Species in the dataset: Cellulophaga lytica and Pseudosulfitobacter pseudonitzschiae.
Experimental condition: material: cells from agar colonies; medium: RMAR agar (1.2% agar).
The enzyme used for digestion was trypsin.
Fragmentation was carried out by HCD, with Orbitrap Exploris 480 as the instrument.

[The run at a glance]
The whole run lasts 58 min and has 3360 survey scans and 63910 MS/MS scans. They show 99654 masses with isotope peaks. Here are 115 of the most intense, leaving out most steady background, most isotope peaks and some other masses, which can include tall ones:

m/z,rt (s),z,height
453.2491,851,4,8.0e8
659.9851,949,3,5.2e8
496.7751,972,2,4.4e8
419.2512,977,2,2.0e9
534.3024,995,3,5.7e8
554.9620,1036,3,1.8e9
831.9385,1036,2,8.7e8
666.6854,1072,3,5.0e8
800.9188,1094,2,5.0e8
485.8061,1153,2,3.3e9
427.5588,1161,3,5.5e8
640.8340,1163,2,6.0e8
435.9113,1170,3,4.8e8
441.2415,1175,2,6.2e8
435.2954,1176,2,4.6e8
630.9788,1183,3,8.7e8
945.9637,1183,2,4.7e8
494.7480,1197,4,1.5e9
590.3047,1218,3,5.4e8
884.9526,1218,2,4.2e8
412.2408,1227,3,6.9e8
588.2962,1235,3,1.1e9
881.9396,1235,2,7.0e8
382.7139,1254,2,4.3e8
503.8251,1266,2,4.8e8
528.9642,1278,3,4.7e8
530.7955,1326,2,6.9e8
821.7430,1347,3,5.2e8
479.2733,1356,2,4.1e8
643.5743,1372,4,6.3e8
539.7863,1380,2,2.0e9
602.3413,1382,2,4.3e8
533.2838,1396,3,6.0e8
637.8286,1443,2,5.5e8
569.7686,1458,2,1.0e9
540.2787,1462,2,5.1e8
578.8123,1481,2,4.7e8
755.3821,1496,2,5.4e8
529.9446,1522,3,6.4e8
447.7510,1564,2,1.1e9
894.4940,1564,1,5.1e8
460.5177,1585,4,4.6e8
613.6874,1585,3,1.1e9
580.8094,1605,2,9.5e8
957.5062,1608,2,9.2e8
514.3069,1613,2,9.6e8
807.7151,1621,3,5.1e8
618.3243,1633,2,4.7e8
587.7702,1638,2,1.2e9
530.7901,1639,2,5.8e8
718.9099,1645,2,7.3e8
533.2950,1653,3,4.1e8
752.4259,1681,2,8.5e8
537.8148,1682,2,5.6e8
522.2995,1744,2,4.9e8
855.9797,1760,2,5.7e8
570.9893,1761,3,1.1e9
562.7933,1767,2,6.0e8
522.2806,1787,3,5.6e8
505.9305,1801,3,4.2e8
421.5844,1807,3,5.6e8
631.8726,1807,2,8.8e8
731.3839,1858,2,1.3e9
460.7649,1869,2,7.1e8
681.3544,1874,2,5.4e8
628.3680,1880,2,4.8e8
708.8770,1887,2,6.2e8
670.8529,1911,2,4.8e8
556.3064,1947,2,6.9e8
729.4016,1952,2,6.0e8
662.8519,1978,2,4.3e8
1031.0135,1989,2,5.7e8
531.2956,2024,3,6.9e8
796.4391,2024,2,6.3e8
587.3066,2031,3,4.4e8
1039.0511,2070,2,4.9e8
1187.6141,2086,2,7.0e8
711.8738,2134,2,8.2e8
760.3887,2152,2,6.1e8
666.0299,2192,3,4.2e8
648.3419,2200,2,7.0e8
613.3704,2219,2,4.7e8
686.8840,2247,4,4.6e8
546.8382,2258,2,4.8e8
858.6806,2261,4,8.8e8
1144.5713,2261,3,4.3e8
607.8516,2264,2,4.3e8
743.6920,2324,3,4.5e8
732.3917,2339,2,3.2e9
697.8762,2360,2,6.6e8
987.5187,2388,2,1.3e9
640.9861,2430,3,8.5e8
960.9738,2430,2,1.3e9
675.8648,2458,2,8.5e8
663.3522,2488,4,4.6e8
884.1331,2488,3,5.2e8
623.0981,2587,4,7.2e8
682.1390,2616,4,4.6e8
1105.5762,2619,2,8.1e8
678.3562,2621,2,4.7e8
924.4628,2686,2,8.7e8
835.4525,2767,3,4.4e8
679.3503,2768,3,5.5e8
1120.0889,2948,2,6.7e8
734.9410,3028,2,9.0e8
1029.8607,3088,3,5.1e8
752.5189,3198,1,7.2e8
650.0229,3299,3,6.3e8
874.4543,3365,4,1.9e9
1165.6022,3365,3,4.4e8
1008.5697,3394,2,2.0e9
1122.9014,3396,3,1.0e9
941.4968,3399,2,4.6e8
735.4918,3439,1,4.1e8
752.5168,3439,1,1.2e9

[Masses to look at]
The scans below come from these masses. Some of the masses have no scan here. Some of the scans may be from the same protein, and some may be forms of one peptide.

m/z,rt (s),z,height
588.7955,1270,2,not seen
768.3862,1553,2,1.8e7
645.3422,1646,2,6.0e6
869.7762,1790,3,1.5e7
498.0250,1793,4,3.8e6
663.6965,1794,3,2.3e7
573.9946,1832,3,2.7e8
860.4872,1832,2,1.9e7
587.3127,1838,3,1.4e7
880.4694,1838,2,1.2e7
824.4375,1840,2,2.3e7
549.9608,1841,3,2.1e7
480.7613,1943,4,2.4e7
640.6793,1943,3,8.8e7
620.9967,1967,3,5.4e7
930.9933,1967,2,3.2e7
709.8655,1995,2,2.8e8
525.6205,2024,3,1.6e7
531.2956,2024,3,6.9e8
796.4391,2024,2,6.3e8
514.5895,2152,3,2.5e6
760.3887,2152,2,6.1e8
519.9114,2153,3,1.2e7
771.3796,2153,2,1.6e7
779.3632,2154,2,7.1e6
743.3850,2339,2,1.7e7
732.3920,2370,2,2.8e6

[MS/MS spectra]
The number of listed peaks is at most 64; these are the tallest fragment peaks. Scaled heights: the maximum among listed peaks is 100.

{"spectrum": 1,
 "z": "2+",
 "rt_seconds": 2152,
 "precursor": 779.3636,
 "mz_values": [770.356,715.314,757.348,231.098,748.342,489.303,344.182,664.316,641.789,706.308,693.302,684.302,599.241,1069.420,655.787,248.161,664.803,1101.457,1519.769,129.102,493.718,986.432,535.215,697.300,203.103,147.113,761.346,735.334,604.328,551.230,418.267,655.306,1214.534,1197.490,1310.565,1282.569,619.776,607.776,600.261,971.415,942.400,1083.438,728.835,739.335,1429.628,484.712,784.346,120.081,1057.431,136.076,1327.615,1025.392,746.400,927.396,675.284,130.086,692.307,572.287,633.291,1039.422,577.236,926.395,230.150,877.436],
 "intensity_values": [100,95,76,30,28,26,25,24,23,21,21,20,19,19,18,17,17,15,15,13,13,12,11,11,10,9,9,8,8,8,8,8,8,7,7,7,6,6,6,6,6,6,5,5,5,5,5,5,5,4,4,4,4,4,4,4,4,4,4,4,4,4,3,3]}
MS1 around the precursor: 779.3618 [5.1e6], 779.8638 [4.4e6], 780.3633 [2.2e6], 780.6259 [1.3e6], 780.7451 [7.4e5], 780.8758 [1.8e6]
Peak labels: nothing assigned
First choice: not identified

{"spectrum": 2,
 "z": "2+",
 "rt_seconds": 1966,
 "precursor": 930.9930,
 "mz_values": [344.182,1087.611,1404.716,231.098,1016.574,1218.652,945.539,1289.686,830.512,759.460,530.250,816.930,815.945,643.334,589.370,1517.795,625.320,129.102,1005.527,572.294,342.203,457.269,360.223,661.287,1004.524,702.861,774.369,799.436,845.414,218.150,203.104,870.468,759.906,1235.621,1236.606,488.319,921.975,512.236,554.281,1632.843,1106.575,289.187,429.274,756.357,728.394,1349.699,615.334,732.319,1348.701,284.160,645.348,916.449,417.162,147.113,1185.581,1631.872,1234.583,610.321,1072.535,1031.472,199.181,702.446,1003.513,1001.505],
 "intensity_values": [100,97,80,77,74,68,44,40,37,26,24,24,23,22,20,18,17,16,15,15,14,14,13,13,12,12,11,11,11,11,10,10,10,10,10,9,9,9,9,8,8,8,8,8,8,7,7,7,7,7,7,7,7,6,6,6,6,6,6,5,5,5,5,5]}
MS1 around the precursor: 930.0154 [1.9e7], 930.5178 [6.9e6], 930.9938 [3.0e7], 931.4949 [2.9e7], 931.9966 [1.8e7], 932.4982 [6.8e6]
Peak labels: y1 147.113, y2 218.150, y3 289.187, y4 360.223, y5 488.319, y6 589.370, y7 702.446, y9 830.512, y10 945.539, y11 1016.574, y12 1087.611, y13 1218.652, y14 1289.686, y14^2+ 645.348, y15 1404.716, y15^2+ 702.861, y16 1517.795, y17^2+ 815.945, b2 231.098, b3 344.182, b4 457.269, b5 572.294, b6 643.334, b7 774.369, b8 845.414, b9 916.449, b10 1031.472, y1-18 129.102, b5-18 554.281, b6-18 625.320, b7-18 756.357, a2 203.104, a4 429.274, a6 615.334, prec-18^2+ 921.975, internal-LID 342.203
First choice: TELIDAMAADAGITKAAAK - 99%
Source protein: Histone family protein DNA-binding protein (Celly_3180, F0REI2)

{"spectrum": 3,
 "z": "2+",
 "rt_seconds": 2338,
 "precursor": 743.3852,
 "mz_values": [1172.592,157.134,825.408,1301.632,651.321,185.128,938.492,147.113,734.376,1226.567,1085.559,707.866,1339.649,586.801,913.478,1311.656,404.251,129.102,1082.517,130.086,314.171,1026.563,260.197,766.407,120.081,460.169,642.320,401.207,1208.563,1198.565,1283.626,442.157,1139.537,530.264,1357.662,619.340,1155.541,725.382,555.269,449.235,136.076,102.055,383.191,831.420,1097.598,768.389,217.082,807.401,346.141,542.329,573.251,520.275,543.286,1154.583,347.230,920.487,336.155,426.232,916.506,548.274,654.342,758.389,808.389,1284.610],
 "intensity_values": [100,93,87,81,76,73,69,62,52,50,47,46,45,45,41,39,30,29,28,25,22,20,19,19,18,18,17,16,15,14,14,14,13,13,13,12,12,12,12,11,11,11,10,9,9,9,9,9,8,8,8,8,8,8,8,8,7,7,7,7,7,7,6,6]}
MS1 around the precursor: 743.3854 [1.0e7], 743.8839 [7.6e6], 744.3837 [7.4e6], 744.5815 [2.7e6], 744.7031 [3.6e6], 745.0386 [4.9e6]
Peak labels: y1 147.113, y2 260.197, y3 347.230, y4 404.251, y5 555.269, y6 654.342, y7 768.389, y8 825.408, y9 938.492, y10 1085.559, y10^2+ 543.286, y11 1172.592, y11^2+ 586.801, y12 1301.632, y12^2+ 651.321, y13^2+ 707.866, b2 185.128, b3 314.171, b4 401.207, b5 548.274, b10 1082.517, b11 1139.537, b12 1226.567, b13 1339.649, y1-18 129.102, y1-17 130.086, y8-18 807.401, y8-17 808.389, y9-18 920.487, y11-18 1154.583, y12-18 1283.626, y12-17 1284.610, y12-18^2+ 642.320, b4-18 383.191, b5-18 530.264, b9-18 913.478, b12-18 1208.563, a2 157.134, a5 520.275, a12 1198.565, a13 1311.656, prec-18^2+ 734.376, internal-ES 217.082, E immonium 102.055, F immonium 120.081
First choice: ALESFLGNVEGSLK + a sodium ion in place of a proton (+21.982 Da) (site open) - 90%
Source protein: Histone family protein DNA-binding protein (Celly_3180, F0REI2)

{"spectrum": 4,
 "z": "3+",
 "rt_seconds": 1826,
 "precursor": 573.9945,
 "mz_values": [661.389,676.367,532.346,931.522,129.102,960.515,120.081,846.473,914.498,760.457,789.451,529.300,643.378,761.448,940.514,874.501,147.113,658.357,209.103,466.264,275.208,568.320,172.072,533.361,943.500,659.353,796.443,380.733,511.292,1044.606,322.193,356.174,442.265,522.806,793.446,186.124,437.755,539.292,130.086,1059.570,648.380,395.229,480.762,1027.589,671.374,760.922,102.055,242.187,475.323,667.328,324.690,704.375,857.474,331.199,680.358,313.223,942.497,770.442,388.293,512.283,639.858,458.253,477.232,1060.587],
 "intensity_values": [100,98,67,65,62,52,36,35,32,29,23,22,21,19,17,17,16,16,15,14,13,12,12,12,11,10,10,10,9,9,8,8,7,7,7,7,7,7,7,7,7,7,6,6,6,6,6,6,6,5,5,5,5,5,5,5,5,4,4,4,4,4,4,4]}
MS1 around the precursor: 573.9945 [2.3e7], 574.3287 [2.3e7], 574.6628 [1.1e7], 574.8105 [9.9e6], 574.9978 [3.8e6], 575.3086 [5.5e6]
Peak labels: y1 147.113, y2 275.208, y3 388.293, y4 475.323, y5 532.346, y6 661.389, y6^2+ 331.199, y7 760.457, y7^2+ 380.733, y8 874.501, y8^2+ 437.755, y9 931.522, y9^2+ 466.264, y10 1044.606, y10^2+ 522.806, y12^2+ 639.858, y13^2+ 704.375, y14^2+ 760.922, y15^2+ 796.443, b3 313.223, b4 442.265, b5 529.300, b6 676.367, b7 789.451, b7^2+ 395.229, b8 846.473, b9 960.515, b9^2+ 480.762, y1-18 129.102, y1-17 130.086, y6-18 643.378, y6-18^2+ 322.193, y8-17 857.474, y9-17 914.498, y10-17 1027.589, b5-18 511.292, b6-18 658.357, b9-18 942.497, prec-17^3+ 568.320, internal-GN 172.072, internal-LK 242.187, internal-LESF 477.232, E immonium 102.055, F immonium 120.081
First choice: KALESFLGNVEGSLKK - 99%
Source protein: Histone family protein DNA-binding protein (Celly_3180, F0REI2)
Probable co-eluting peptide: AHFLFGDITK (2+, m/z 574.81): b2 209.103, b3 356.174, y6 680.358, y7 793.446, y8 940.514

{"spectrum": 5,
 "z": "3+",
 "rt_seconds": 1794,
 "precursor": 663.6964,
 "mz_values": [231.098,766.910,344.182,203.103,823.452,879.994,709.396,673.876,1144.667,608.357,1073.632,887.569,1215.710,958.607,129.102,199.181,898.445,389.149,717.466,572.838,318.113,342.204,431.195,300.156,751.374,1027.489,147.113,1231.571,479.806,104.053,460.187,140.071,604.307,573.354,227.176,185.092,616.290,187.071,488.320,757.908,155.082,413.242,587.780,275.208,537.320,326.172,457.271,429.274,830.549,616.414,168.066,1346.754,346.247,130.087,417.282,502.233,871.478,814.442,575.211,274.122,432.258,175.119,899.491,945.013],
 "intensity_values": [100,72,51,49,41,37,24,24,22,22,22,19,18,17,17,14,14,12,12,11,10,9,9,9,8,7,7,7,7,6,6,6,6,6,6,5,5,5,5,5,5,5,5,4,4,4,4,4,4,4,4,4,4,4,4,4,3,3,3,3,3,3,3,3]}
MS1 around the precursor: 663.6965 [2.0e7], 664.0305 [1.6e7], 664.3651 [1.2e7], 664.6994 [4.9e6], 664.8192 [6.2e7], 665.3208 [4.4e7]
Against scan 2, the neutral mass is about 128.10 Da heavier. Shared peaks include scan 2's b2, b3, b4 and y1. Moved by the same mass: scan 2's y2 to 346.247 (y3 here), y3 to 417.282 (y4 here), y4 to 488.320 (y5 here), y5 to 616.414 (y6 here), y6 to 717.466 (y7 here).
Peak labels: y1 147.113, y2 275.208, y3 346.247, y4 417.282, y5 488.320, y6 616.414, y7 717.466, y8 830.549, y9 887.569, y10 958.607, y10^2+ 479.806, y11 1073.632, y11^2+ 537.320, y12 1144.667, y12^2+ 572.838, y13 1215.710, y13^2+ 608.357, y14 1346.754, y14^2+ 673.876, y15^2+ 709.396, y16^2+ 766.910, y17^2+ 823.452, y18^2+ 879.994, b2 231.098, b3 344.182, b4 457.271, y1-18 129.102, y1-17 130.087, y16-18^2+ 757.908, y17-18^2+ 814.442, y18-17^2+ 871.478, b3-18 326.172, a2 203.103, a4 429.274, internal-DA 187.071, internal-LI-28 199.181, internal-LI 227.176, internal-AMA 274.122, internal-IDA 300.156, internal-DAM 318.113, internal-LID 342.204, internal-DAMA 389.149, internal-LIDA 413.242, internal-IDAM 431.195, M immonium 104.053
First choice: TELIDAMAADAGITKAAAKK - 99%
Source protein: Histone family protein DNA-binding protein (Celly_3180, F0REI2)

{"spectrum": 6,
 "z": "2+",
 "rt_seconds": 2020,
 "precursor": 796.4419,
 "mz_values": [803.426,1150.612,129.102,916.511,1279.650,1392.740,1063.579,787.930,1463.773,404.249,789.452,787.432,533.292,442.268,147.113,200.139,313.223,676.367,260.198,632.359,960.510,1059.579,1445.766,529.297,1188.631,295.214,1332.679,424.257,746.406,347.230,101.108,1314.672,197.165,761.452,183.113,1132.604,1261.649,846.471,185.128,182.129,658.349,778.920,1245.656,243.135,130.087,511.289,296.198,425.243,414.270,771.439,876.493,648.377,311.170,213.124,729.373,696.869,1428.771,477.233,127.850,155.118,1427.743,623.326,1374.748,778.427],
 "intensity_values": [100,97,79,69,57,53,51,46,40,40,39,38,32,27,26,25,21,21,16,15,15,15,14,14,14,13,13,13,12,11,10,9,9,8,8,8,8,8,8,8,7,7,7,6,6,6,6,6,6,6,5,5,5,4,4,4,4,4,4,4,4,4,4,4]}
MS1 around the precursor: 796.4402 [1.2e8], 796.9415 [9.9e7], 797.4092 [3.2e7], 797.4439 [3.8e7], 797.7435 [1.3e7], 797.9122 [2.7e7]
Compared with scan 4, the neutral mass is about 128.09 Da lighter. Recurring here: that scan's b3, b4, b5, b6, b7, b8, b9 and y1. Shifted by that mass: scan 4's y3 to 260.198 (y2 here), y4 to 347.230 (y3 here), y5 to 404.249 (y4 here), y6 to 533.292 (y5 here), y7 to 632.359 (y6 here).
Peak labels: y1 147.113, y2 260.198, y3 347.230, y4 404.249, y5 533.292, y6 632.359, y7 746.406, y8 803.426, y9 916.511, y10 1063.579, y11 1150.612, y12 1279.650, y13 1392.740, y13^2+ 696.869, y14 1463.773, b2 200.139, b3 313.223, b4 442.268, b5 529.297, b6 676.367, b7 789.452, b8 846.471, b9 960.510, b10 1059.579, b11 1188.631, b12 1245.656, b12^2+ 623.326, b13 1332.679, b14 1445.766, y1-18 129.102, y1-17 130.087, y7-17 729.373, y11-18 1132.604, y12-18 1261.649, b2-18 182.129, b2-17 183.113, b3-18 295.214, b3-17 296.198, b4-18 424.257, b4-17 425.243, b5-18 511.289, b6-18 658.349, b7-18 771.439, b13-18 1314.672, b14-18 1427.743, a1 101.108, a4 414.270, a6 648.377, a7 761.452, prec-18^2+ 787.432, prec-17^2+ 787.930, internal-AL 185.128, internal-LE 243.135, internal-LESF 477.233
First choice: KALESFLGNVEGSLK - 99%
Source protein: Histone family protein DNA-binding protein (Celly_3180, F0REI2)

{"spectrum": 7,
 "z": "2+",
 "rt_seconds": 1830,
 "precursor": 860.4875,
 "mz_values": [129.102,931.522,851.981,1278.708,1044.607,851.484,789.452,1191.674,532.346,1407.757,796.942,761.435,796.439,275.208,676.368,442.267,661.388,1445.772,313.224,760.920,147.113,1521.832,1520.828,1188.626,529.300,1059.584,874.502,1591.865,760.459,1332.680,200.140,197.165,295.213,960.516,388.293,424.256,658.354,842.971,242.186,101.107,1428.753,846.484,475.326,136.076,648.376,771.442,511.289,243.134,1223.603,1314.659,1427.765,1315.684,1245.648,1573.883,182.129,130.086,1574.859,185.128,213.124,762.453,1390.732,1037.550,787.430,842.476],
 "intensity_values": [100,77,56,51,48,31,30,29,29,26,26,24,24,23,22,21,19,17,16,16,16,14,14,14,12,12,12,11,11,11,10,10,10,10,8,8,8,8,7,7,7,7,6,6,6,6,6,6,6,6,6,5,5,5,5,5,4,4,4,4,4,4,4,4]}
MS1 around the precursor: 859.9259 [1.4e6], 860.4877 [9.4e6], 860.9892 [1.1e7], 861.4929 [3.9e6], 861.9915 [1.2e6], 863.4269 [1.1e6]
Same neutral mass as scan 4, at another charge and at about the same time. Recurring here: that scan's y5, y6, y7, y8, y9, y10, y14^2+ and y15^2+.
Peak labels: y1 147.113, y2 275.208, y3 388.293, y4 475.326, y5 532.346, y6 661.388, y7 760.459, y8 874.502, y9 931.522, y10 1044.607, y11 1191.674, y12 1278.708, y13 1407.757, y14 1520.828, y14^2+ 760.920, y15 1591.865, y15^2+ 796.439, b2 200.140, b3 313.224, b4 442.267, b5 529.300, b6 676.368, b7 789.452, b9 960.516, b10 1059.584, b11 1188.626, b12 1245.648, b13 1332.680, b14 1445.772, b15^2+ 787.430, y1-18 129.102, y1-17 130.086, y13-17 1390.732, y15-17 1574.859, b2-18 182.129, b3-18 295.213, b4-18 424.256, b5-18 511.289, b6-18 658.354, b7-18 771.442, b13-18 1314.659, b14-18 1427.765, a1 101.107, a6 648.376, prec-18^2+ 851.484, prec-17^2+ 851.981, internal-AL 185.128, internal-LK 242.186, internal-LE 243.134, y15^2+ 13C 796.942, y14 13C 1521.832
First choice: KALESFLGNVEGSLKK - 99%
Source protein: Histone family protein DNA-binding protein (Celly_3180, F0REI2)

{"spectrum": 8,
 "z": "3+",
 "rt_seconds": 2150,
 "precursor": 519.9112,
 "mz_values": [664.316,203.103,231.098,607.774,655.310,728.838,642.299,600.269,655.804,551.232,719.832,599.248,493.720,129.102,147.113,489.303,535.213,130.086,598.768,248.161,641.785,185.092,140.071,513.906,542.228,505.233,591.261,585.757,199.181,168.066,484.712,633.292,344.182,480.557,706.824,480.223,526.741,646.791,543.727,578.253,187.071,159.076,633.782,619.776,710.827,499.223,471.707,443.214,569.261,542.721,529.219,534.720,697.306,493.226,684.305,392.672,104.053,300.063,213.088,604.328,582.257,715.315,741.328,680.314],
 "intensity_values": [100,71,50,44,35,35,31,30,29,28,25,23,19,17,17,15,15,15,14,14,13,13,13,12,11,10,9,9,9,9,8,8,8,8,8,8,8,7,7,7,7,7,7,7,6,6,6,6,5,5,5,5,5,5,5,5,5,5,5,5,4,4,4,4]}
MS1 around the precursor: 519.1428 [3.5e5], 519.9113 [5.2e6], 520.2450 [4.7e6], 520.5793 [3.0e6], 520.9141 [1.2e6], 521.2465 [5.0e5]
Peak labels: nothing assigned
First choice: unknown

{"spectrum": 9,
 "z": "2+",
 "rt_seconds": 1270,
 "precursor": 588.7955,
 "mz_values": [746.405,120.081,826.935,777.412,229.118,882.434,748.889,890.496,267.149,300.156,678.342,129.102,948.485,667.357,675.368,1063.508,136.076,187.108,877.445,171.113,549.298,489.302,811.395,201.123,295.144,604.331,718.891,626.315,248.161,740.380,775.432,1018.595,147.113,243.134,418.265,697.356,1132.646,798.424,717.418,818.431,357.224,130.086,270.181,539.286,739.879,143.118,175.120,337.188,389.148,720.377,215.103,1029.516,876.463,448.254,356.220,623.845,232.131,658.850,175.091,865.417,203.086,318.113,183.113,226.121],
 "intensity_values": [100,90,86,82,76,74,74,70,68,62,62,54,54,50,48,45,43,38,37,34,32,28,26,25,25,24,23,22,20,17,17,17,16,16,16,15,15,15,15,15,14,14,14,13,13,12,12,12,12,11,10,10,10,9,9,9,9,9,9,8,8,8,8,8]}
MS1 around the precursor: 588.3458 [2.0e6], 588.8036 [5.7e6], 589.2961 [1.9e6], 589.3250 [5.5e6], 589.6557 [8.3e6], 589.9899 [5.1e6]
Peak labels: y1 147.113, y2 248.161, y4 418.265, y5 489.302, y6 604.331, y7 675.368, y8 746.405, y9 877.445, y10 948.485, y11 1063.508, b2 229.118, b3 300.156, y1-18 129.102, y1-17 130.086, a2 201.123, internal-DAM 318.113, internal-DAMA 389.148
First choice: IDAMAADAGITK - 90%
Source protein: Histone family protein DNA-binding protein (Celly_3180, F0REI2)

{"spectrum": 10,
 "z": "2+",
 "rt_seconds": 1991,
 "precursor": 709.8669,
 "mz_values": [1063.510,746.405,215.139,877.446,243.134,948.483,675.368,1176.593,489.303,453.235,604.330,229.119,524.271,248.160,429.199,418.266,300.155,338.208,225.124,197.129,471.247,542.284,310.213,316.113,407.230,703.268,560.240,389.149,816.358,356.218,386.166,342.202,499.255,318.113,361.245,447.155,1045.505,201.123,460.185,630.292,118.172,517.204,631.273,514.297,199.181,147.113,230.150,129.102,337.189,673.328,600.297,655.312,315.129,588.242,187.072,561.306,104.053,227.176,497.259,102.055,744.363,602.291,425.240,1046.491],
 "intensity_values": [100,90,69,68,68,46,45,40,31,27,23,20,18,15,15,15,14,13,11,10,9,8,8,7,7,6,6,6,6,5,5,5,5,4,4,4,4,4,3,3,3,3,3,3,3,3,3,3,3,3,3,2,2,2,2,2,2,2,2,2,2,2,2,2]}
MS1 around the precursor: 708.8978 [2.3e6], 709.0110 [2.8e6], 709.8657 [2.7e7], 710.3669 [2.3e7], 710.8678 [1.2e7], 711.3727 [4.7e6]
Against scan 9, this peptide measures about 242.14 Da heavier. Recurring here: scan 9's y4, y5, y6, y7, y8, y9, y10 and y11.
Peak labels: y1 147.113, y2 248.160, y3 361.245, y4 418.266, y5 489.303, y6 604.330, y7 675.368, y8 746.405, y9 877.446, y10 948.483, y11 1063.510, y12 1176.593, b2 243.134, b3 356.218, b4 471.247, b5 542.284, b6 673.328, b7 744.363, y1-18 129.102, y2-18 230.150, y11-18 1045.505, y11-17 1046.491, b2-18 225.124, b3-18 338.208, b4-18 453.235, b5-18 524.271, b6-18 655.312, a1 102.055, a2 215.139, internal-DA 187.072, internal-LI-28 199.181, internal-ID-28 201.123, internal-LI 227.176, internal-ID 229.119, internal-IDA 300.155, internal-ADAG 315.129, internal-DAM 318.113, internal-LID 342.202, internal-DAMA 389.149, M immonium 104.053
First choice: ELIDAMAADAGITK - 99%
Source protein: Histone family protein DNA-binding protein (Celly_3180, F0REI2)

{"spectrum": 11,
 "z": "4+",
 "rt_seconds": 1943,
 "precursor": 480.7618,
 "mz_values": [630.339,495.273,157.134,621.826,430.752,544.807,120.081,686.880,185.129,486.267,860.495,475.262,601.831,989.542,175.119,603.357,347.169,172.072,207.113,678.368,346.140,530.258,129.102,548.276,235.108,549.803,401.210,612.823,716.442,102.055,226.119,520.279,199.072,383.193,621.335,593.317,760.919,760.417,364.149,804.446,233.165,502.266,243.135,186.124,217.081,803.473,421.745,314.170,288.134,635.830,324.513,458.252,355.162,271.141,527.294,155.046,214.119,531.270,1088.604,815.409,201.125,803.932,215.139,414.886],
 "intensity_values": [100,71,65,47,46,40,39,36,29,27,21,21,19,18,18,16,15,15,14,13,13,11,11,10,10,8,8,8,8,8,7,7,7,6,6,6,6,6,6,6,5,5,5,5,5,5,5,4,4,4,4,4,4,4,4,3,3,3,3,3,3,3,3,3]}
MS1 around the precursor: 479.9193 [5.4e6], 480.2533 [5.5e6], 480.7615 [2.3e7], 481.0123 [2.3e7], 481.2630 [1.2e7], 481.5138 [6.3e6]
Compared with scan 3, this peptide measures about 434.26 Da heavier. Shared peaks include scan 3's b2, b3 and b5. Shifted by that mass, divided by the ion's charge: that scan's y5 to 989.542 (y9 here), y6 to 1088.604 (y10 here), y10^2+ to 760.417 (y14^2+ here), y11^2+ to 803.932 (y15^2+ here).
Peak labels: y1 175.119, y3 347.169, y4 475.262, y5 603.357, y6 716.442, y7 803.473, y8 860.495, y8^2+ 430.752, y9 989.542, y9^2+ 495.273, y10 1088.604, y10^2+ 544.807, y11^2+ 601.831, y12^2+ 630.339, y13^2+ 686.880, y13^3+ 458.252, y14^2+ 760.417, y15^2+ 803.932, b2 185.129, b3 314.170, b5 548.276, y8-18^2+ 421.745, y9-18^2+ 486.267, y11-17^2+ 593.317, y12-18^2+ 621.335, y12-17^2+ 621.826, y13-17^2+ 678.368, b4-18 383.193, b5-18 530.258, a2 157.134, a5 520.279, internal-GN 172.072, internal-KG 186.124, internal-ES-18 199.072, internal-SL 201.125, internal-SF-28 207.113, internal-NV 214.119, internal-LE-28 215.139, internal-ES 217.081, internal-SF 235.108, internal-LE 243.135, internal-GNV 271.141, internal-ESF-18 346.140, internal-ESF 364.149, E immonium 102.055, F immonium 120.081, y14^2+ 13C 760.919
First choice: ALESFLGNVEGSLKKGDR - 99%
Source protein: Histone family protein DNA-binding protein (Celly_3180, F0REI2)

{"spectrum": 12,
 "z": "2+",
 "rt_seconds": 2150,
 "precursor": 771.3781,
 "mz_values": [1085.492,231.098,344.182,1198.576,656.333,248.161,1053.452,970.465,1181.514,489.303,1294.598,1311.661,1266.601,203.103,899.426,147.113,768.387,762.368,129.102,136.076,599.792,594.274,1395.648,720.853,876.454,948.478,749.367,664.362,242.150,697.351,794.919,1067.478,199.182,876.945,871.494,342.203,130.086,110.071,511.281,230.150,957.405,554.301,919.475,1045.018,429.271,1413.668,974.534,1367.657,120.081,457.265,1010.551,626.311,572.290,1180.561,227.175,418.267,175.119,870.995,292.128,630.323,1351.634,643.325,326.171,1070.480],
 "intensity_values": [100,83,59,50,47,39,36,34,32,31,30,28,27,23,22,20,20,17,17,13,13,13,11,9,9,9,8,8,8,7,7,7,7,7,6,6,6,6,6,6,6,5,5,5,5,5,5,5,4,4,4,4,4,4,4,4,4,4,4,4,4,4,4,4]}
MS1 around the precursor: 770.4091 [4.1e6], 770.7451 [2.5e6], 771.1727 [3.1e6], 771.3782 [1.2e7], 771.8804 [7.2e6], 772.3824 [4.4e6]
Relative to scan 10, the neutral mass is about 123.02 Da heavier. Shared peaks include scan 10's y1, y2, y4 and y5.
Peak labels: y1 147.113, y2 248.161, y4 418.267, y5 489.303, y6 626.311, y7 697.351, y8 768.387, y9 899.426, y10 970.465, y11 1085.492, y12 1198.576, y12^2+ 599.792, y13 1311.661, y13^2+ 656.333, y14^2+ 720.853, b2 231.098, b3 344.182, b4 457.265, b5 572.290, b6 643.325, b10 1053.452, b12 1181.514, b13 1294.598, b14 1395.648, y1-18 129.102, y1-17 130.086, y2-18 230.150, y11-18 1067.478, y12-18 1180.561, b3-18 326.171, a2 203.103, a4 429.271, a13 1266.601, a14 1367.657, prec-18^2+ 762.368, internal-LI-28 199.182, internal-LI 227.175, internal-AGI 242.150, internal-LID 342.203
First choice: TELIDAMAADAGITK plus a sodium ion in place of a proton (+21.982 Da), site not determined - 90%
Source protein: Histone family protein DNA-binding protein (Celly_3180, F0REI2)

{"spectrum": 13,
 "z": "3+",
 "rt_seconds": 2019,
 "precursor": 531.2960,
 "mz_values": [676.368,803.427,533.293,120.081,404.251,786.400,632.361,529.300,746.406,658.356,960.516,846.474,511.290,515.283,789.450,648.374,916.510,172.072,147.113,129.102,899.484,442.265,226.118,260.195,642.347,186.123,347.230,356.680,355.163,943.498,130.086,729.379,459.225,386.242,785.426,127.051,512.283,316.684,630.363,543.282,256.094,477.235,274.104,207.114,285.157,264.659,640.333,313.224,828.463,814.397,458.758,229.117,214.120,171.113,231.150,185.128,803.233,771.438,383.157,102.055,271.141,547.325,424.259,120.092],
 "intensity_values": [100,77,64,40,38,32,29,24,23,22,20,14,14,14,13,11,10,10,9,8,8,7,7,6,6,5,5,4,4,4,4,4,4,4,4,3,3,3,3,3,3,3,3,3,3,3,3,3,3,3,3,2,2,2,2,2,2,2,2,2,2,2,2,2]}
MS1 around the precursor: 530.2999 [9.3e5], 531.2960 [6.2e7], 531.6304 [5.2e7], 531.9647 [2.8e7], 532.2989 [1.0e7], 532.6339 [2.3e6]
The same neutral mass as scan 6, in a different charge state and at about the same time. Recurring here: scan 6's y2, y3, y4, y5, y6, y7, y8 and y9.
Peak labels: y1 147.113, y2 260.195, y3 347.230, y4 404.251, y5 533.293, y6 632.361, y6^2+ 316.684, y7 746.406, y8 803.427, y9 916.510, y9^2+ 458.758, y12^2+ 640.333, b3 313.224, b4 442.265, b5 529.300, b6 676.368, b7 789.450, b8 846.474, b9 960.516, y1-18 129.102, y1-17 130.086, y4-18 386.242, y5-18 515.283, y7-17 729.379, y8-17 786.400, y9-17 899.484, b4-18 424.259, b5-18 511.290, b6-18 658.356, b7-18 771.438, b8-18 828.463, b9-17 943.498, a6 648.374, internal-LG 171.113, internal-GN 172.072, internal-AL 185.128, internal-NV-28 186.123, internal-NV 214.120, internal-VE 229.117, internal-EGS-18 256.094, internal-GNV 271.141, internal-EGS 274.104, internal-LGN 285.157, internal-LESF 477.235, E immonium 102.055, F immonium 120.081
First choice: KALESFLGNVEGSLK - 99%
Source protein: Histone family protein DNA-binding protein (Celly_3180, F0REI2)

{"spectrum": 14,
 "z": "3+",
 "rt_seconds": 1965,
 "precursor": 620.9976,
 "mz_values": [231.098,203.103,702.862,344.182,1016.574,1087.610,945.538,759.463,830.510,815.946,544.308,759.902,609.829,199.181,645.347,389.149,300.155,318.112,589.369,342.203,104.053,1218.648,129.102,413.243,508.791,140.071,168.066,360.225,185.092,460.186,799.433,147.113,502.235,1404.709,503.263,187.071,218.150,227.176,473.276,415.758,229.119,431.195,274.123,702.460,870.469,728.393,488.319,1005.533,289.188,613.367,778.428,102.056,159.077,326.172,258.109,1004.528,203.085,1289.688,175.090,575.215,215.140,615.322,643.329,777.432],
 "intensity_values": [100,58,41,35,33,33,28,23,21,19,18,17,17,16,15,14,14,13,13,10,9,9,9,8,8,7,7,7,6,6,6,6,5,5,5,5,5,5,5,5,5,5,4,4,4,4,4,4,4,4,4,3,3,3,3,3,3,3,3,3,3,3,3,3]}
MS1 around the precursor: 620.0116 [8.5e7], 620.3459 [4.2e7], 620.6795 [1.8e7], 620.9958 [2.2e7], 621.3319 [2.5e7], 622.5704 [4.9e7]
Same neutral mass as scan 2, in a different charge state and at about the same time. Recurring here: that scan's y11, y12, y13, y14, y14^2+, y15, y15^2+ and y17^2+.
Peak labels: y1 147.113, y2 218.150, y3 289.188, y4 360.225, y5 488.319, y6 589.369, y9 830.510, y9^2+ 415.758, y10 945.538, y10^2+ 473.276, y11 1016.574, y11^2+ 508.791, y12 1087.610, y12^2+ 544.308, y13 1218.648, y13^2+ 609.829, y14 1289.688, y14^2+ 645.347, y15 1404.709, y15^2+ 702.862, y17^2+ 815.946, b2 231.098, b3 344.182, b6 643.329, y1-18 129.102, b3-18 326.172, a2 203.103, prec-17^3+ 615.322, internal-DA-28 159.077, internal-AM-28 175.090, internal-DA 187.071, internal-LI-28 199.181, internal-AM 203.085, internal-IT 215.140, internal-LI 227.176, internal-ID 229.119, internal-AAD 258.109, internal-AMA 274.123, internal-IDA 300.155, internal-DAM 318.112, internal-LID 342.203, internal-DAMA 389.149, internal-LIDA 413.243, internal-IDAM 431.195, E immonium 102.056, M immonium 104.053
First choice: TELIDAMAADAGITKAAAK - 99%
Source protein: Histone family protein DNA-binding protein (Celly_3180, F0REI2)

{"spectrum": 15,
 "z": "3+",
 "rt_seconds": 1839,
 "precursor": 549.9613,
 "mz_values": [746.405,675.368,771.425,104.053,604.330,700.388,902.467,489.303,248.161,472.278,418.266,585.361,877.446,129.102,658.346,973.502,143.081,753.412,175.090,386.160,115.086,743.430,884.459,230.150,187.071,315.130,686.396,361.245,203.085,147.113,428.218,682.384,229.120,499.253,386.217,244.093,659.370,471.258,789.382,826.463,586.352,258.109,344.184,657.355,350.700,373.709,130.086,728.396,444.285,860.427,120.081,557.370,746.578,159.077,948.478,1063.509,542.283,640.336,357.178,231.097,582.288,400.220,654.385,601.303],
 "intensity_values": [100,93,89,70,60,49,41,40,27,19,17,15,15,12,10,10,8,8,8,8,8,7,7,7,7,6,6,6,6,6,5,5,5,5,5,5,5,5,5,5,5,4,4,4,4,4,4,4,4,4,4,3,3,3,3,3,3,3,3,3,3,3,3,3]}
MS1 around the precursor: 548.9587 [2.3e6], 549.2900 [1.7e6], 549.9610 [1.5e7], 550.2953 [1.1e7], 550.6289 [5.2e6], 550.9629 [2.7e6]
Relative to scan 10, the neutral mass is about 229.14 Da heavier. Recurring here: that scan's y4, y5, y6, y7, y8, y9, y10 and y11. Shifted by that mass: that scan's b2 to 472.278 (b4 here), b3 to 585.361 (b5 here), b4 to 700.388 (b6 here), b5 to 771.425 (b7 here), b6 to 902.467 (b8 here).
Peak labels: y1 147.113, y2 248.161, y3 361.245, y4 418.266, y5 489.303, y6 604.330, y7 675.368, y8 746.405, y8^2+ 373.709, y9 877.446, y10 948.478, y11 1063.509, b2 230.150, b4 472.278, b5 585.361, b6 700.388, b6^2+ 350.700, b7 771.425, b7^2+ 386.217, b8 902.467, b9 973.502, y1-18 129.102, y1-17 130.086, y7-18 657.355, y7-17 658.346, y8-18 728.396, y9-17 860.427, b6-18 682.384, b7-18 753.412, b8-18 884.459, a4 444.285, a5 557.370, a7 743.430, internal-AA-28 115.086, internal-AA 143.081, internal-DA-28 159.077, internal-AM-28 175.090, internal-DA 187.071, internal-AM 203.085, internal-ID 229.120, internal-TE 231.097, internal-DAG 244.093, internal-AAD 258.109, internal-ADAG 315.130, internal-TEL 344.184, internal-DAGI 357.178, M immonium 104.053
First choice: KTELIDAMAADAGITK - 99%
Source protein: Histone family protein DNA-binding protein (Celly_3180, F0REI2)

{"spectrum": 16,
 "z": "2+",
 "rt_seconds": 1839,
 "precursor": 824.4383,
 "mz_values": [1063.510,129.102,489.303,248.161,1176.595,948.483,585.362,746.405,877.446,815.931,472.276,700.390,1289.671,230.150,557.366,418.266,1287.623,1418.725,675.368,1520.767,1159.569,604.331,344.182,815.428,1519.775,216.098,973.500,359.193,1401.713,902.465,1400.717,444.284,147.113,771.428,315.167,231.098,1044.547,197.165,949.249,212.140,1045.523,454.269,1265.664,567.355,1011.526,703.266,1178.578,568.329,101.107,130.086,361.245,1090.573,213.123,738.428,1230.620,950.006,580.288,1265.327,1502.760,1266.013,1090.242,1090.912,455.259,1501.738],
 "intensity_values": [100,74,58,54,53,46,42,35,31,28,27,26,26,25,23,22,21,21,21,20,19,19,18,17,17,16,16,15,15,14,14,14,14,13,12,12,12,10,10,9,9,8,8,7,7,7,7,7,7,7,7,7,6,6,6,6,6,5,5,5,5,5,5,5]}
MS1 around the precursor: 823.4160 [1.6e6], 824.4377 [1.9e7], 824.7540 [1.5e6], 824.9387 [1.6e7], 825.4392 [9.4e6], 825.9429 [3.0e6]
The same neutral mass as scan 15, at another charge and at about the same time. Recurring here: scan 15's y4, y5, y6, y7, y8, y9, y10 and y11.
Peak labels: y1 147.113, y2 248.161, y3 361.245, y4 418.266, y5 489.303, y6 604.331, y7 675.368, y8 746.405, y9 877.446, y10 948.483, y11 1063.510, y12 1176.595, y13 1289.671, y14 1418.725, y15 1519.775, b2 230.150, b3 359.193, b4 472.276, b5 585.362, b6 700.390, b7 771.428, b8 902.465, b9 973.500, b10 1044.547, b11 1159.569, b11^2+ 580.288, b13 1287.623, b14 1400.717, y1-18 129.102, y1-17 130.086, b2-18 212.140, b2-17 213.123, b4-18 454.269, b5-18 567.355, a1 101.107, a4 444.284, a5 557.366, prec-18^2+ 815.428, internal-TE 231.098, internal-TEL 344.182, prec-18^2+ 13C 815.931, b14 13C 1401.713, y15 13C 1520.767
First choice: KTELIDAMAADAGITK - 99%
Source protein: Histone family protein DNA-binding protein (Celly_3180, F0REI2)

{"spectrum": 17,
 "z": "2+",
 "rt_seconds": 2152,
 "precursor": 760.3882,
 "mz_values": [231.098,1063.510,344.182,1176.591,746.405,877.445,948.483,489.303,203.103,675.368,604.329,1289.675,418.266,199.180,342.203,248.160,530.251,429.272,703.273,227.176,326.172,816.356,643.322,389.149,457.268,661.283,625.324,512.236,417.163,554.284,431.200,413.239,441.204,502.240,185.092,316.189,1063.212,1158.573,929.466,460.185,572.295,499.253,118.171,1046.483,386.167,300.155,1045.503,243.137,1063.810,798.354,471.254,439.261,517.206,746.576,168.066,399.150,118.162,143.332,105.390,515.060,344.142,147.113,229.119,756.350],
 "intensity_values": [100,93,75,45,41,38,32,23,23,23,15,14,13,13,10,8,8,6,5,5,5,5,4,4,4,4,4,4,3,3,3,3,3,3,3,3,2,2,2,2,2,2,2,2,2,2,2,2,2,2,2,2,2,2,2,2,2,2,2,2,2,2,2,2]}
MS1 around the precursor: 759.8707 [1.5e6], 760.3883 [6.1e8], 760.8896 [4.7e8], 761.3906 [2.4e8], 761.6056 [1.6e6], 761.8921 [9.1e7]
Against scan 12, this peptide measures about 21.98 Da lighter. Shared peaks include that scan's b2, b3, b4, b5, y1, y2, y4 and y5. Moved by the same mass: scan 12's y6 to 604.329, y7 to 675.368, y8 to 746.405, y9 to 877.445, y10 to 948.483.
Peak labels: y1 147.113, y2 248.160, y4 418.266, y5 489.303, y6 604.329, y7 675.368, y8 746.405, y9 877.445, y10 948.483, y11 1063.510, y12 1176.591, y13 1289.675, b2 231.098, b3 344.182, b4 457.268, b5 572.295, y11-18 1045.503, y11-17 1046.483, y12-18 1158.573, b3-18 326.172, b5-18 554.284, b6-18 625.324, a2 203.103, a3 316.189, a4 429.272, internal-LI-28 199.180, internal-LI 227.176, internal-ID 229.119, internal-IDA 300.155, internal-LID 342.203, internal-DAMA 389.149, internal-LIDA 413.239
First choice: TELIDAMAADAGITK - 99%
Source protein: Histone family protein DNA-binding protein (Celly_3180, F0REI2)

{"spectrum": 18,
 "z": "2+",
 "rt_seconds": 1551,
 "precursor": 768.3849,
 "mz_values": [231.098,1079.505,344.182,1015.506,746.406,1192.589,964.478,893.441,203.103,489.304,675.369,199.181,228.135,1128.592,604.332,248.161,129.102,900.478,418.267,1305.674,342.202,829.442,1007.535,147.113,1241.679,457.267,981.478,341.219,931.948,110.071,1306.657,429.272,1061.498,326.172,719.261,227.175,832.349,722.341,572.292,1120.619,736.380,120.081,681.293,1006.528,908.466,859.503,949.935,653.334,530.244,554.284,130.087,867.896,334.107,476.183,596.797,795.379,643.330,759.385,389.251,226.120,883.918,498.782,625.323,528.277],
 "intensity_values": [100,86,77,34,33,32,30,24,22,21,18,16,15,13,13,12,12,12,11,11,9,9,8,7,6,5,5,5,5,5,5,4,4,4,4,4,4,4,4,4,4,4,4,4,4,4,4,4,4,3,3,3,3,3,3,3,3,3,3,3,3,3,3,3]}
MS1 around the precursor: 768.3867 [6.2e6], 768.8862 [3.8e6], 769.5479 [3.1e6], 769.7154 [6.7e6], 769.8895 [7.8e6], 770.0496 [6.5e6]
Compared with scan 17, the neutral mass is about 15.99 Da heavier. Shared peaks include that scan's b5, y1, y2, y4, y5, y6, y7 and y8. Moved by the same mass: that scan's y9 to 893.441, y10 to 964.478, y11 to 1079.505, y12 to 1192.589, y13 to 1305.674.
Peak labels: y1 147.113, y2 248.161, y4 418.267, y5 489.304, y6 604.332, y7 675.369, y8 746.406, y9 893.441, y10 964.478, y11 1079.505, y12 1192.589, y12^2+ 596.797, y13 1305.674, y13^2+ 653.334, b2 231.098, b3 344.182, b4 457.267, b5 572.292, b6 643.330, y1-18 129.102, y1-17 130.087, y9-64 829.442, y10-64 900.478, y11-64 1015.506, y11-18 1061.498, y12-64 1128.592, y13-64 1241.679, b3-18 326.172, b5-18 554.284, b6-18 625.323, a2 203.103, a4 429.272, prec-18^2+ 759.385, internal-LI-28 199.181, internal-LI 227.175, internal-DAM[+15.9949] 334.107, internal-LID 342.202
First choice: TELIDAM[+15.9949]AADAGITK - 99%
Source protein: Histone family protein DNA-binding protein (Celly_3180, F0REI2)

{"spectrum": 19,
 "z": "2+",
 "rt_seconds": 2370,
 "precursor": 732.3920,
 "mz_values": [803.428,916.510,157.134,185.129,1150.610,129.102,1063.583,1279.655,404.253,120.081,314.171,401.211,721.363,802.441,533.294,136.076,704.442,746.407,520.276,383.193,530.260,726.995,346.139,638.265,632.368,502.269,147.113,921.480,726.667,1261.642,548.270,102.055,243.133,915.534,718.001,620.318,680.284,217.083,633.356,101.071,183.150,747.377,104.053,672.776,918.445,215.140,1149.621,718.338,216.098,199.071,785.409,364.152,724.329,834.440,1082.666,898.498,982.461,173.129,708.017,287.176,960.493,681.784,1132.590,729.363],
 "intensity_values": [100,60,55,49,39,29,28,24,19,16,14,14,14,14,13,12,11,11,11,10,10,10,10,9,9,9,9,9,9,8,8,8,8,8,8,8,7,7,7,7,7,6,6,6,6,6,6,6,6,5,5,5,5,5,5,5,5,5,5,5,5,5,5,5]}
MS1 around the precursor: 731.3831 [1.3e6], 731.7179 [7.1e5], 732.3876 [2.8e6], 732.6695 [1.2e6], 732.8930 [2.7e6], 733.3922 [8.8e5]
Compared with scan 3, this peptide measures about 21.99 Da lighter. The peaks in common include that scan's b2, b3, b5, y1 and y4. Moved by the same mass: that scan's y5 to 533.294, y6 to 632.368, y7 to 746.407, y8 to 803.428, y9 to 916.510.
Peak labels: y1 147.113, y4 404.253, y5 533.294, y6 632.368, y7 746.407, y8 803.428, y9 916.510, y10 1063.583, y11 1150.610, y12 1279.655, b2 185.129, b3 314.171, b5 548.270, y1-18 129.102, y8-18 785.409, y9-18 898.498, y12-18 1261.642, b4-18 383.193, b5-18 530.260, a2 157.134, a5 520.276, internal-ES-18 199.071, internal-LE-28 215.140, internal-ES 217.083, internal-LE 243.133, internal-ESF-18 346.139, internal-ESF 364.152, E immonium 102.055, F immonium 120.081
First choice: ALESFLGNVEGSLK - 99%
Source protein: Histone family protein DNA-binding protein (Celly_3180, F0REI2)

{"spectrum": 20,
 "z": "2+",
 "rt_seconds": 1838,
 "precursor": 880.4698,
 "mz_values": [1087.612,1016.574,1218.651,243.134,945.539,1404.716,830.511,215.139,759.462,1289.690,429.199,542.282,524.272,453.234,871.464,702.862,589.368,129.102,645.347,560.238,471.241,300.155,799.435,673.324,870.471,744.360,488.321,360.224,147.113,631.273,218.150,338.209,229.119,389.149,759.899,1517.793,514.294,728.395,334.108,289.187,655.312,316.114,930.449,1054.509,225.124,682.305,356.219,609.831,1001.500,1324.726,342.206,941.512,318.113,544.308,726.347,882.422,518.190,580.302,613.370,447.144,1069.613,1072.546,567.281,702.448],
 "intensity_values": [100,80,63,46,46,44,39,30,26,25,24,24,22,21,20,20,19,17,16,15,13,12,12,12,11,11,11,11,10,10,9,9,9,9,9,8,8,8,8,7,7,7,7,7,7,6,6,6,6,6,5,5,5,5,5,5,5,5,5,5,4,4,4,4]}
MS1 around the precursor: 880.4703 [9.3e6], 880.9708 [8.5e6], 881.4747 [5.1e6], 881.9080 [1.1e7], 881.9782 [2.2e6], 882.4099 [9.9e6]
Against scan 14, this peptide measures about 101.05 Da lighter. The peaks in common include that scan's y12, y12^2+, y13, y13^2+, y14, y14^2+, y15 and y15^2+. Shifted by that mass: scan 14's b3 to 243.134 (b2 here), b6 to 542.282 (b5 here).
Peak labels: y1 147.113, y2 218.150, y3 289.187, y4 360.224, y5 488.321, y6 589.368, y7 702.448, y9 830.511, y10 945.539, y11 1016.574, y12 1087.612, y12^2+ 544.308, y13 1218.651, y13^2+ 609.831, y14 1289.690, y14^2+ 645.347, y15 1404.716, y15^2+ 702.862, y16 1517.793, b2 243.134, b3 356.219, b4 471.241, b5 542.282, b6 673.324, b7 744.360, y1-18 129.102, b2-18 225.124, b3-18 338.209, b4-18 453.234, b5-18 524.272, b6-18 655.312, b7-18 726.347, a2 215.139, prec-18^2+ 871.464, internal-ID 229.119, internal-IDA 300.155, internal-DAM 318.113, internal-DAMA 389.149
First choice: ELIDAMAADAGITKAAAK - 99%
Source protein: Histone family protein DNA-binding protein (Celly_3180, F0REI2)

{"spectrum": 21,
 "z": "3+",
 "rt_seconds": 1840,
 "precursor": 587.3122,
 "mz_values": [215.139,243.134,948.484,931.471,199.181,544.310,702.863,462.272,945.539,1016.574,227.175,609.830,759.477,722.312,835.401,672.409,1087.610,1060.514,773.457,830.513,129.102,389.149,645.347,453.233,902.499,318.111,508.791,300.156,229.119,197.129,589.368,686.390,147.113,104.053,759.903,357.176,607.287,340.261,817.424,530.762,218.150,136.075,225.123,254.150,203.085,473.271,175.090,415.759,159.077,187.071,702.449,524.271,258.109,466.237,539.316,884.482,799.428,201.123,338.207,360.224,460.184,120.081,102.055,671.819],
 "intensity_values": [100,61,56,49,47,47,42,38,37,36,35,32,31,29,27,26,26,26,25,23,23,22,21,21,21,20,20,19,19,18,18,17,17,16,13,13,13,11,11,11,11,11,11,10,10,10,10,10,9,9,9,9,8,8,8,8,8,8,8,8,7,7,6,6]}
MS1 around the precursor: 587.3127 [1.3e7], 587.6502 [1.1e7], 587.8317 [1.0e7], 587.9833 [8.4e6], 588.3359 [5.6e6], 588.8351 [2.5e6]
The same neutral mass as scan 20, in a different charge state and at about the same time. Recurring here: that scan's y9, y10, y11, y12, y12^2+, y13^2+, y14^2+ and y15^2+.
Peak labels: y1 147.113, y2 218.150, y4 360.224, y6 589.368, y7 702.449, y8 759.477, y9 830.513, y9^2+ 415.759, y10 945.539, y10^2+ 473.271, y11 1016.574, y11^2+ 508.791, y12 1087.610, y12^2+ 544.310, y13^2+ 609.830, y14^2+ 645.347, y15^2+ 702.863, b2 243.134, y1-18 129.102, y2-17 201.123, b2-18 225.123, b3-18 338.207, b4-18 453.233, b5-18 524.271, a1 102.055, a2 215.139, internal-DA-28 159.077, internal-AM-28 175.090, internal-DA 187.071, internal-LI-28 199.181, internal-AM 203.085, internal-LI 227.175, internal-ID 229.119, internal-AAD 258.109, internal-IDA 300.156, internal-DAM 318.111, internal-DAGI 357.176, internal-DAMA 389.149, M immonium 104.053
First choice: ELIDAMAADAGITKAAAK - 99%
Source protein: Histone family protein DNA-binding protein (Celly_3180, F0REI2)

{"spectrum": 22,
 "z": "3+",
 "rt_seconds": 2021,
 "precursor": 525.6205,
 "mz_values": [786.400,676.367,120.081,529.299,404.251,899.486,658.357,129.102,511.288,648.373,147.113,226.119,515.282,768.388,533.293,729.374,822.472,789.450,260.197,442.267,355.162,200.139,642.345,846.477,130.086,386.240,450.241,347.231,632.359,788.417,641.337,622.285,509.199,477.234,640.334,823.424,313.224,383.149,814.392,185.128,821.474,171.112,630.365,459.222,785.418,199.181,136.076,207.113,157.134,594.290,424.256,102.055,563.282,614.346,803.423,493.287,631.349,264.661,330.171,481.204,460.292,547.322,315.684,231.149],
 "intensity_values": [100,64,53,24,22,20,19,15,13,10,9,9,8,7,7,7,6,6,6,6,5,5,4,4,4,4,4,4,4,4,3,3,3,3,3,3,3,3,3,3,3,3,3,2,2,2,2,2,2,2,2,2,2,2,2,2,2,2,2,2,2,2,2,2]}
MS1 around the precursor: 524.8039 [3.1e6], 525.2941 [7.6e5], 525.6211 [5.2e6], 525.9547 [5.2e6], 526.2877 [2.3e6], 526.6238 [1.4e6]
Against scan 13, the neutral mass is about 17.03 Da lighter. Recurring here: scan 13's b7, b8, y1, y2, y3, y4, y5 and y6. Moved by the same mass, divided by the ion's charge: that scan's y7 to 729.374, y8 to 786.400, y9 to 899.486, y9^2+ to 450.241.
Peak labels: y1 147.113, y2 260.197, y3 347.231, y4 404.251, y5 533.293, y6 632.359, y7 729.374, y8 786.400, y9 899.486, y9^2+ 450.241, b2 200.139, b3 313.224, b4 442.267, b5 529.299, b6 676.367, b7 789.450, b8 846.477, y1-18 129.102, y1-17 130.086, y4-18 386.240, y5-18 515.282, y6-18 614.346, y8-18 768.388, b4-18 424.256, b5-18 511.288, b6-18 658.357, b6-17^2+ 330.171, a6 648.373, internal-AL-28 157.134, internal-LG 171.112, internal-AL 185.128, internal-LESF 477.234, E immonium 102.055, F immonium 120.081
First choice: KALESFLGN[-17.0265]VEGSLK - 90%
Source protein: Histone family protein DNA-binding protein (Celly_3180, F0REI2)

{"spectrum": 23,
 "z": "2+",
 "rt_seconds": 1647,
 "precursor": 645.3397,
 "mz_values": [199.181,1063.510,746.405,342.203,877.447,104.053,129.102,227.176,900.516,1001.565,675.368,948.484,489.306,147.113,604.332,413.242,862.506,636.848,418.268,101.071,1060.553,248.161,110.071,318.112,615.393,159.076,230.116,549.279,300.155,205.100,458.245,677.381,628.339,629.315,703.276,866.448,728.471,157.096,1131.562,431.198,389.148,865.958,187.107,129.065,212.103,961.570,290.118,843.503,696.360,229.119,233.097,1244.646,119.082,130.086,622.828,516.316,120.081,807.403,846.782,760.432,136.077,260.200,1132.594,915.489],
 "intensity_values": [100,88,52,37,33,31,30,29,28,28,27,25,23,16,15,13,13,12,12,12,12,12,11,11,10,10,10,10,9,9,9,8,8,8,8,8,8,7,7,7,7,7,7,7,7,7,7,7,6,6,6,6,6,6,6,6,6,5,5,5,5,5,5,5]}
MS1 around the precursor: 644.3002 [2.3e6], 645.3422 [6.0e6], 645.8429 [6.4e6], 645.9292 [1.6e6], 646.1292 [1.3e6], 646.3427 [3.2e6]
Relative to scan 9, the neutral mass is about 113.09 Da heavier. Shared peaks include scan 9's y4, y5, y6, y7, y8, y9, y10 and y11. Moved by the same mass: scan 9's b2 to 342.203 (b3 here), b3 to 413.242 (b4 here).
Peak labels: y1 147.113, y2 248.161, y4 418.268, y5 489.306, y6 604.332, y7 675.368, y8 746.405, y9 877.447, y10 948.484, y11 1063.510, b2 227.176, b3 342.203, b4 413.242, y1-18 129.102, y1-17 130.086, a2 199.181, internal-AG-28 101.071, internal-AG 129.065, internal-ID 229.119, internal-IDA 300.155, internal-DAM 318.112, internal-DAMA 389.148, internal-IDAM 431.198, M immonium 104.053
First choice: LIDAMAADAGITK - 90%
Source protein: Histone family protein DNA-binding protein (Celly_3180, F0REI2)

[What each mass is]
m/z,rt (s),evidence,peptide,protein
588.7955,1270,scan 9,IDAMAADAGITK,Histone family protein DNA-binding protein (F0REI2)
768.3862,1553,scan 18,TELIDAM[+15.9949]AADAGITK,Histone family protein DNA-binding protein (F0REI2)
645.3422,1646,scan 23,LIDAMAADAGITK,Histone family protein DNA-binding protein (F0REI2)
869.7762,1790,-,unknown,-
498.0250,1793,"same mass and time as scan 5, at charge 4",TELIDAMAADAGITKAAAKK,Histone family protein DNA-binding protein (F0REI2)
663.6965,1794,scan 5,TELIDAMAADAGITKAAAKK,Histone family protein DNA-binding protein (F0REI2)
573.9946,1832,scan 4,KALESFLGNVEGSLKK,Histone family protein DNA-binding protein (F0REI2)
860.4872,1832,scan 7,KALESFLGNVEGSLKK,Histone family protein DNA-binding protein (F0REI2)
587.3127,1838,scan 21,ELIDAMAADAGITKAAAK,Histone family protein DNA-binding protein (F0REI2)
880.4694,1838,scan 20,ELIDAMAADAGITKAAAK,Histone family protein DNA-binding protein (F0REI2)
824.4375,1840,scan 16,KTELIDAMAADAGITK,Histone family protein DNA-binding protein (F0REI2)
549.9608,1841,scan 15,KTELIDAMAADAGITK,Histone family protein DNA-binding protein (F0REI2)
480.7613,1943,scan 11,ALESFLGNVEGSLKKGDR,Histone family protein DNA-binding protein (F0REI2)
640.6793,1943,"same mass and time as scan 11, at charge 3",ALESFLGNVEGSLKKGDR,Histone family protein DNA-binding protein (F0REI2)
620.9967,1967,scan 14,TELIDAMAADAGITKAAAK,Histone family protein DNA-binding protein (F0REI2)
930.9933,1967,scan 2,TELIDAMAADAGITKAAAK,Histone family protein DNA-binding protein (F0REI2)
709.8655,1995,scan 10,ELIDAMAADAGITK,Histone family protein DNA-binding protein (F0REI2)
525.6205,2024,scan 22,KALESFLGN[-17.0265]VEGSLK,Histone family protein DNA-binding protein (F0REI2)
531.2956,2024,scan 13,KALESFLGNVEGSLK,Histone family protein DNA-binding protein (F0REI2)
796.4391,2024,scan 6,KALESFLGNVEGSLK,Histone family protein DNA-binding protein (F0REI2)
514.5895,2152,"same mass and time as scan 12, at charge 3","TELIDAMAADAGITK and a sodium ion in place of a proton (+21.982 Da), position not fixed by the fragments",Histone family protein DNA-binding protein (F0REI2)
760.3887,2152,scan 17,TELIDAMAADAGITK,Histone family protein DNA-binding protein (F0REI2)
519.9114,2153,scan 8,unknown,-
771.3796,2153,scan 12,TELIDAMAADAGITK + a sodium ion in place of a proton (+21.982 Da) (site open),Histone family protein DNA-binding protein (F0REI2)
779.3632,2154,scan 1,unknown,-
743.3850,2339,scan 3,ALESFLGNVEGSLK with a sodium ion in place of a proton (+21.982 Da) (unlocalised),Histone family protein DNA-binding protein (F0REI2)
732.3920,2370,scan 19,ALESFLGNVEGSLK,Histone family protein DNA-binding protein (F0REI2)

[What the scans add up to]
- Scans 2, 3, 4, 5, 6, 7, 9, 10, 11, 12, 13, 14, 15, 16, 17, 18, 19, 20, 21, 22 and 23: 12 peptides of Histone family protein DNA-binding protein (Celly_3180, F0REI2). These scans cover residues 3-41 of its 90 residues.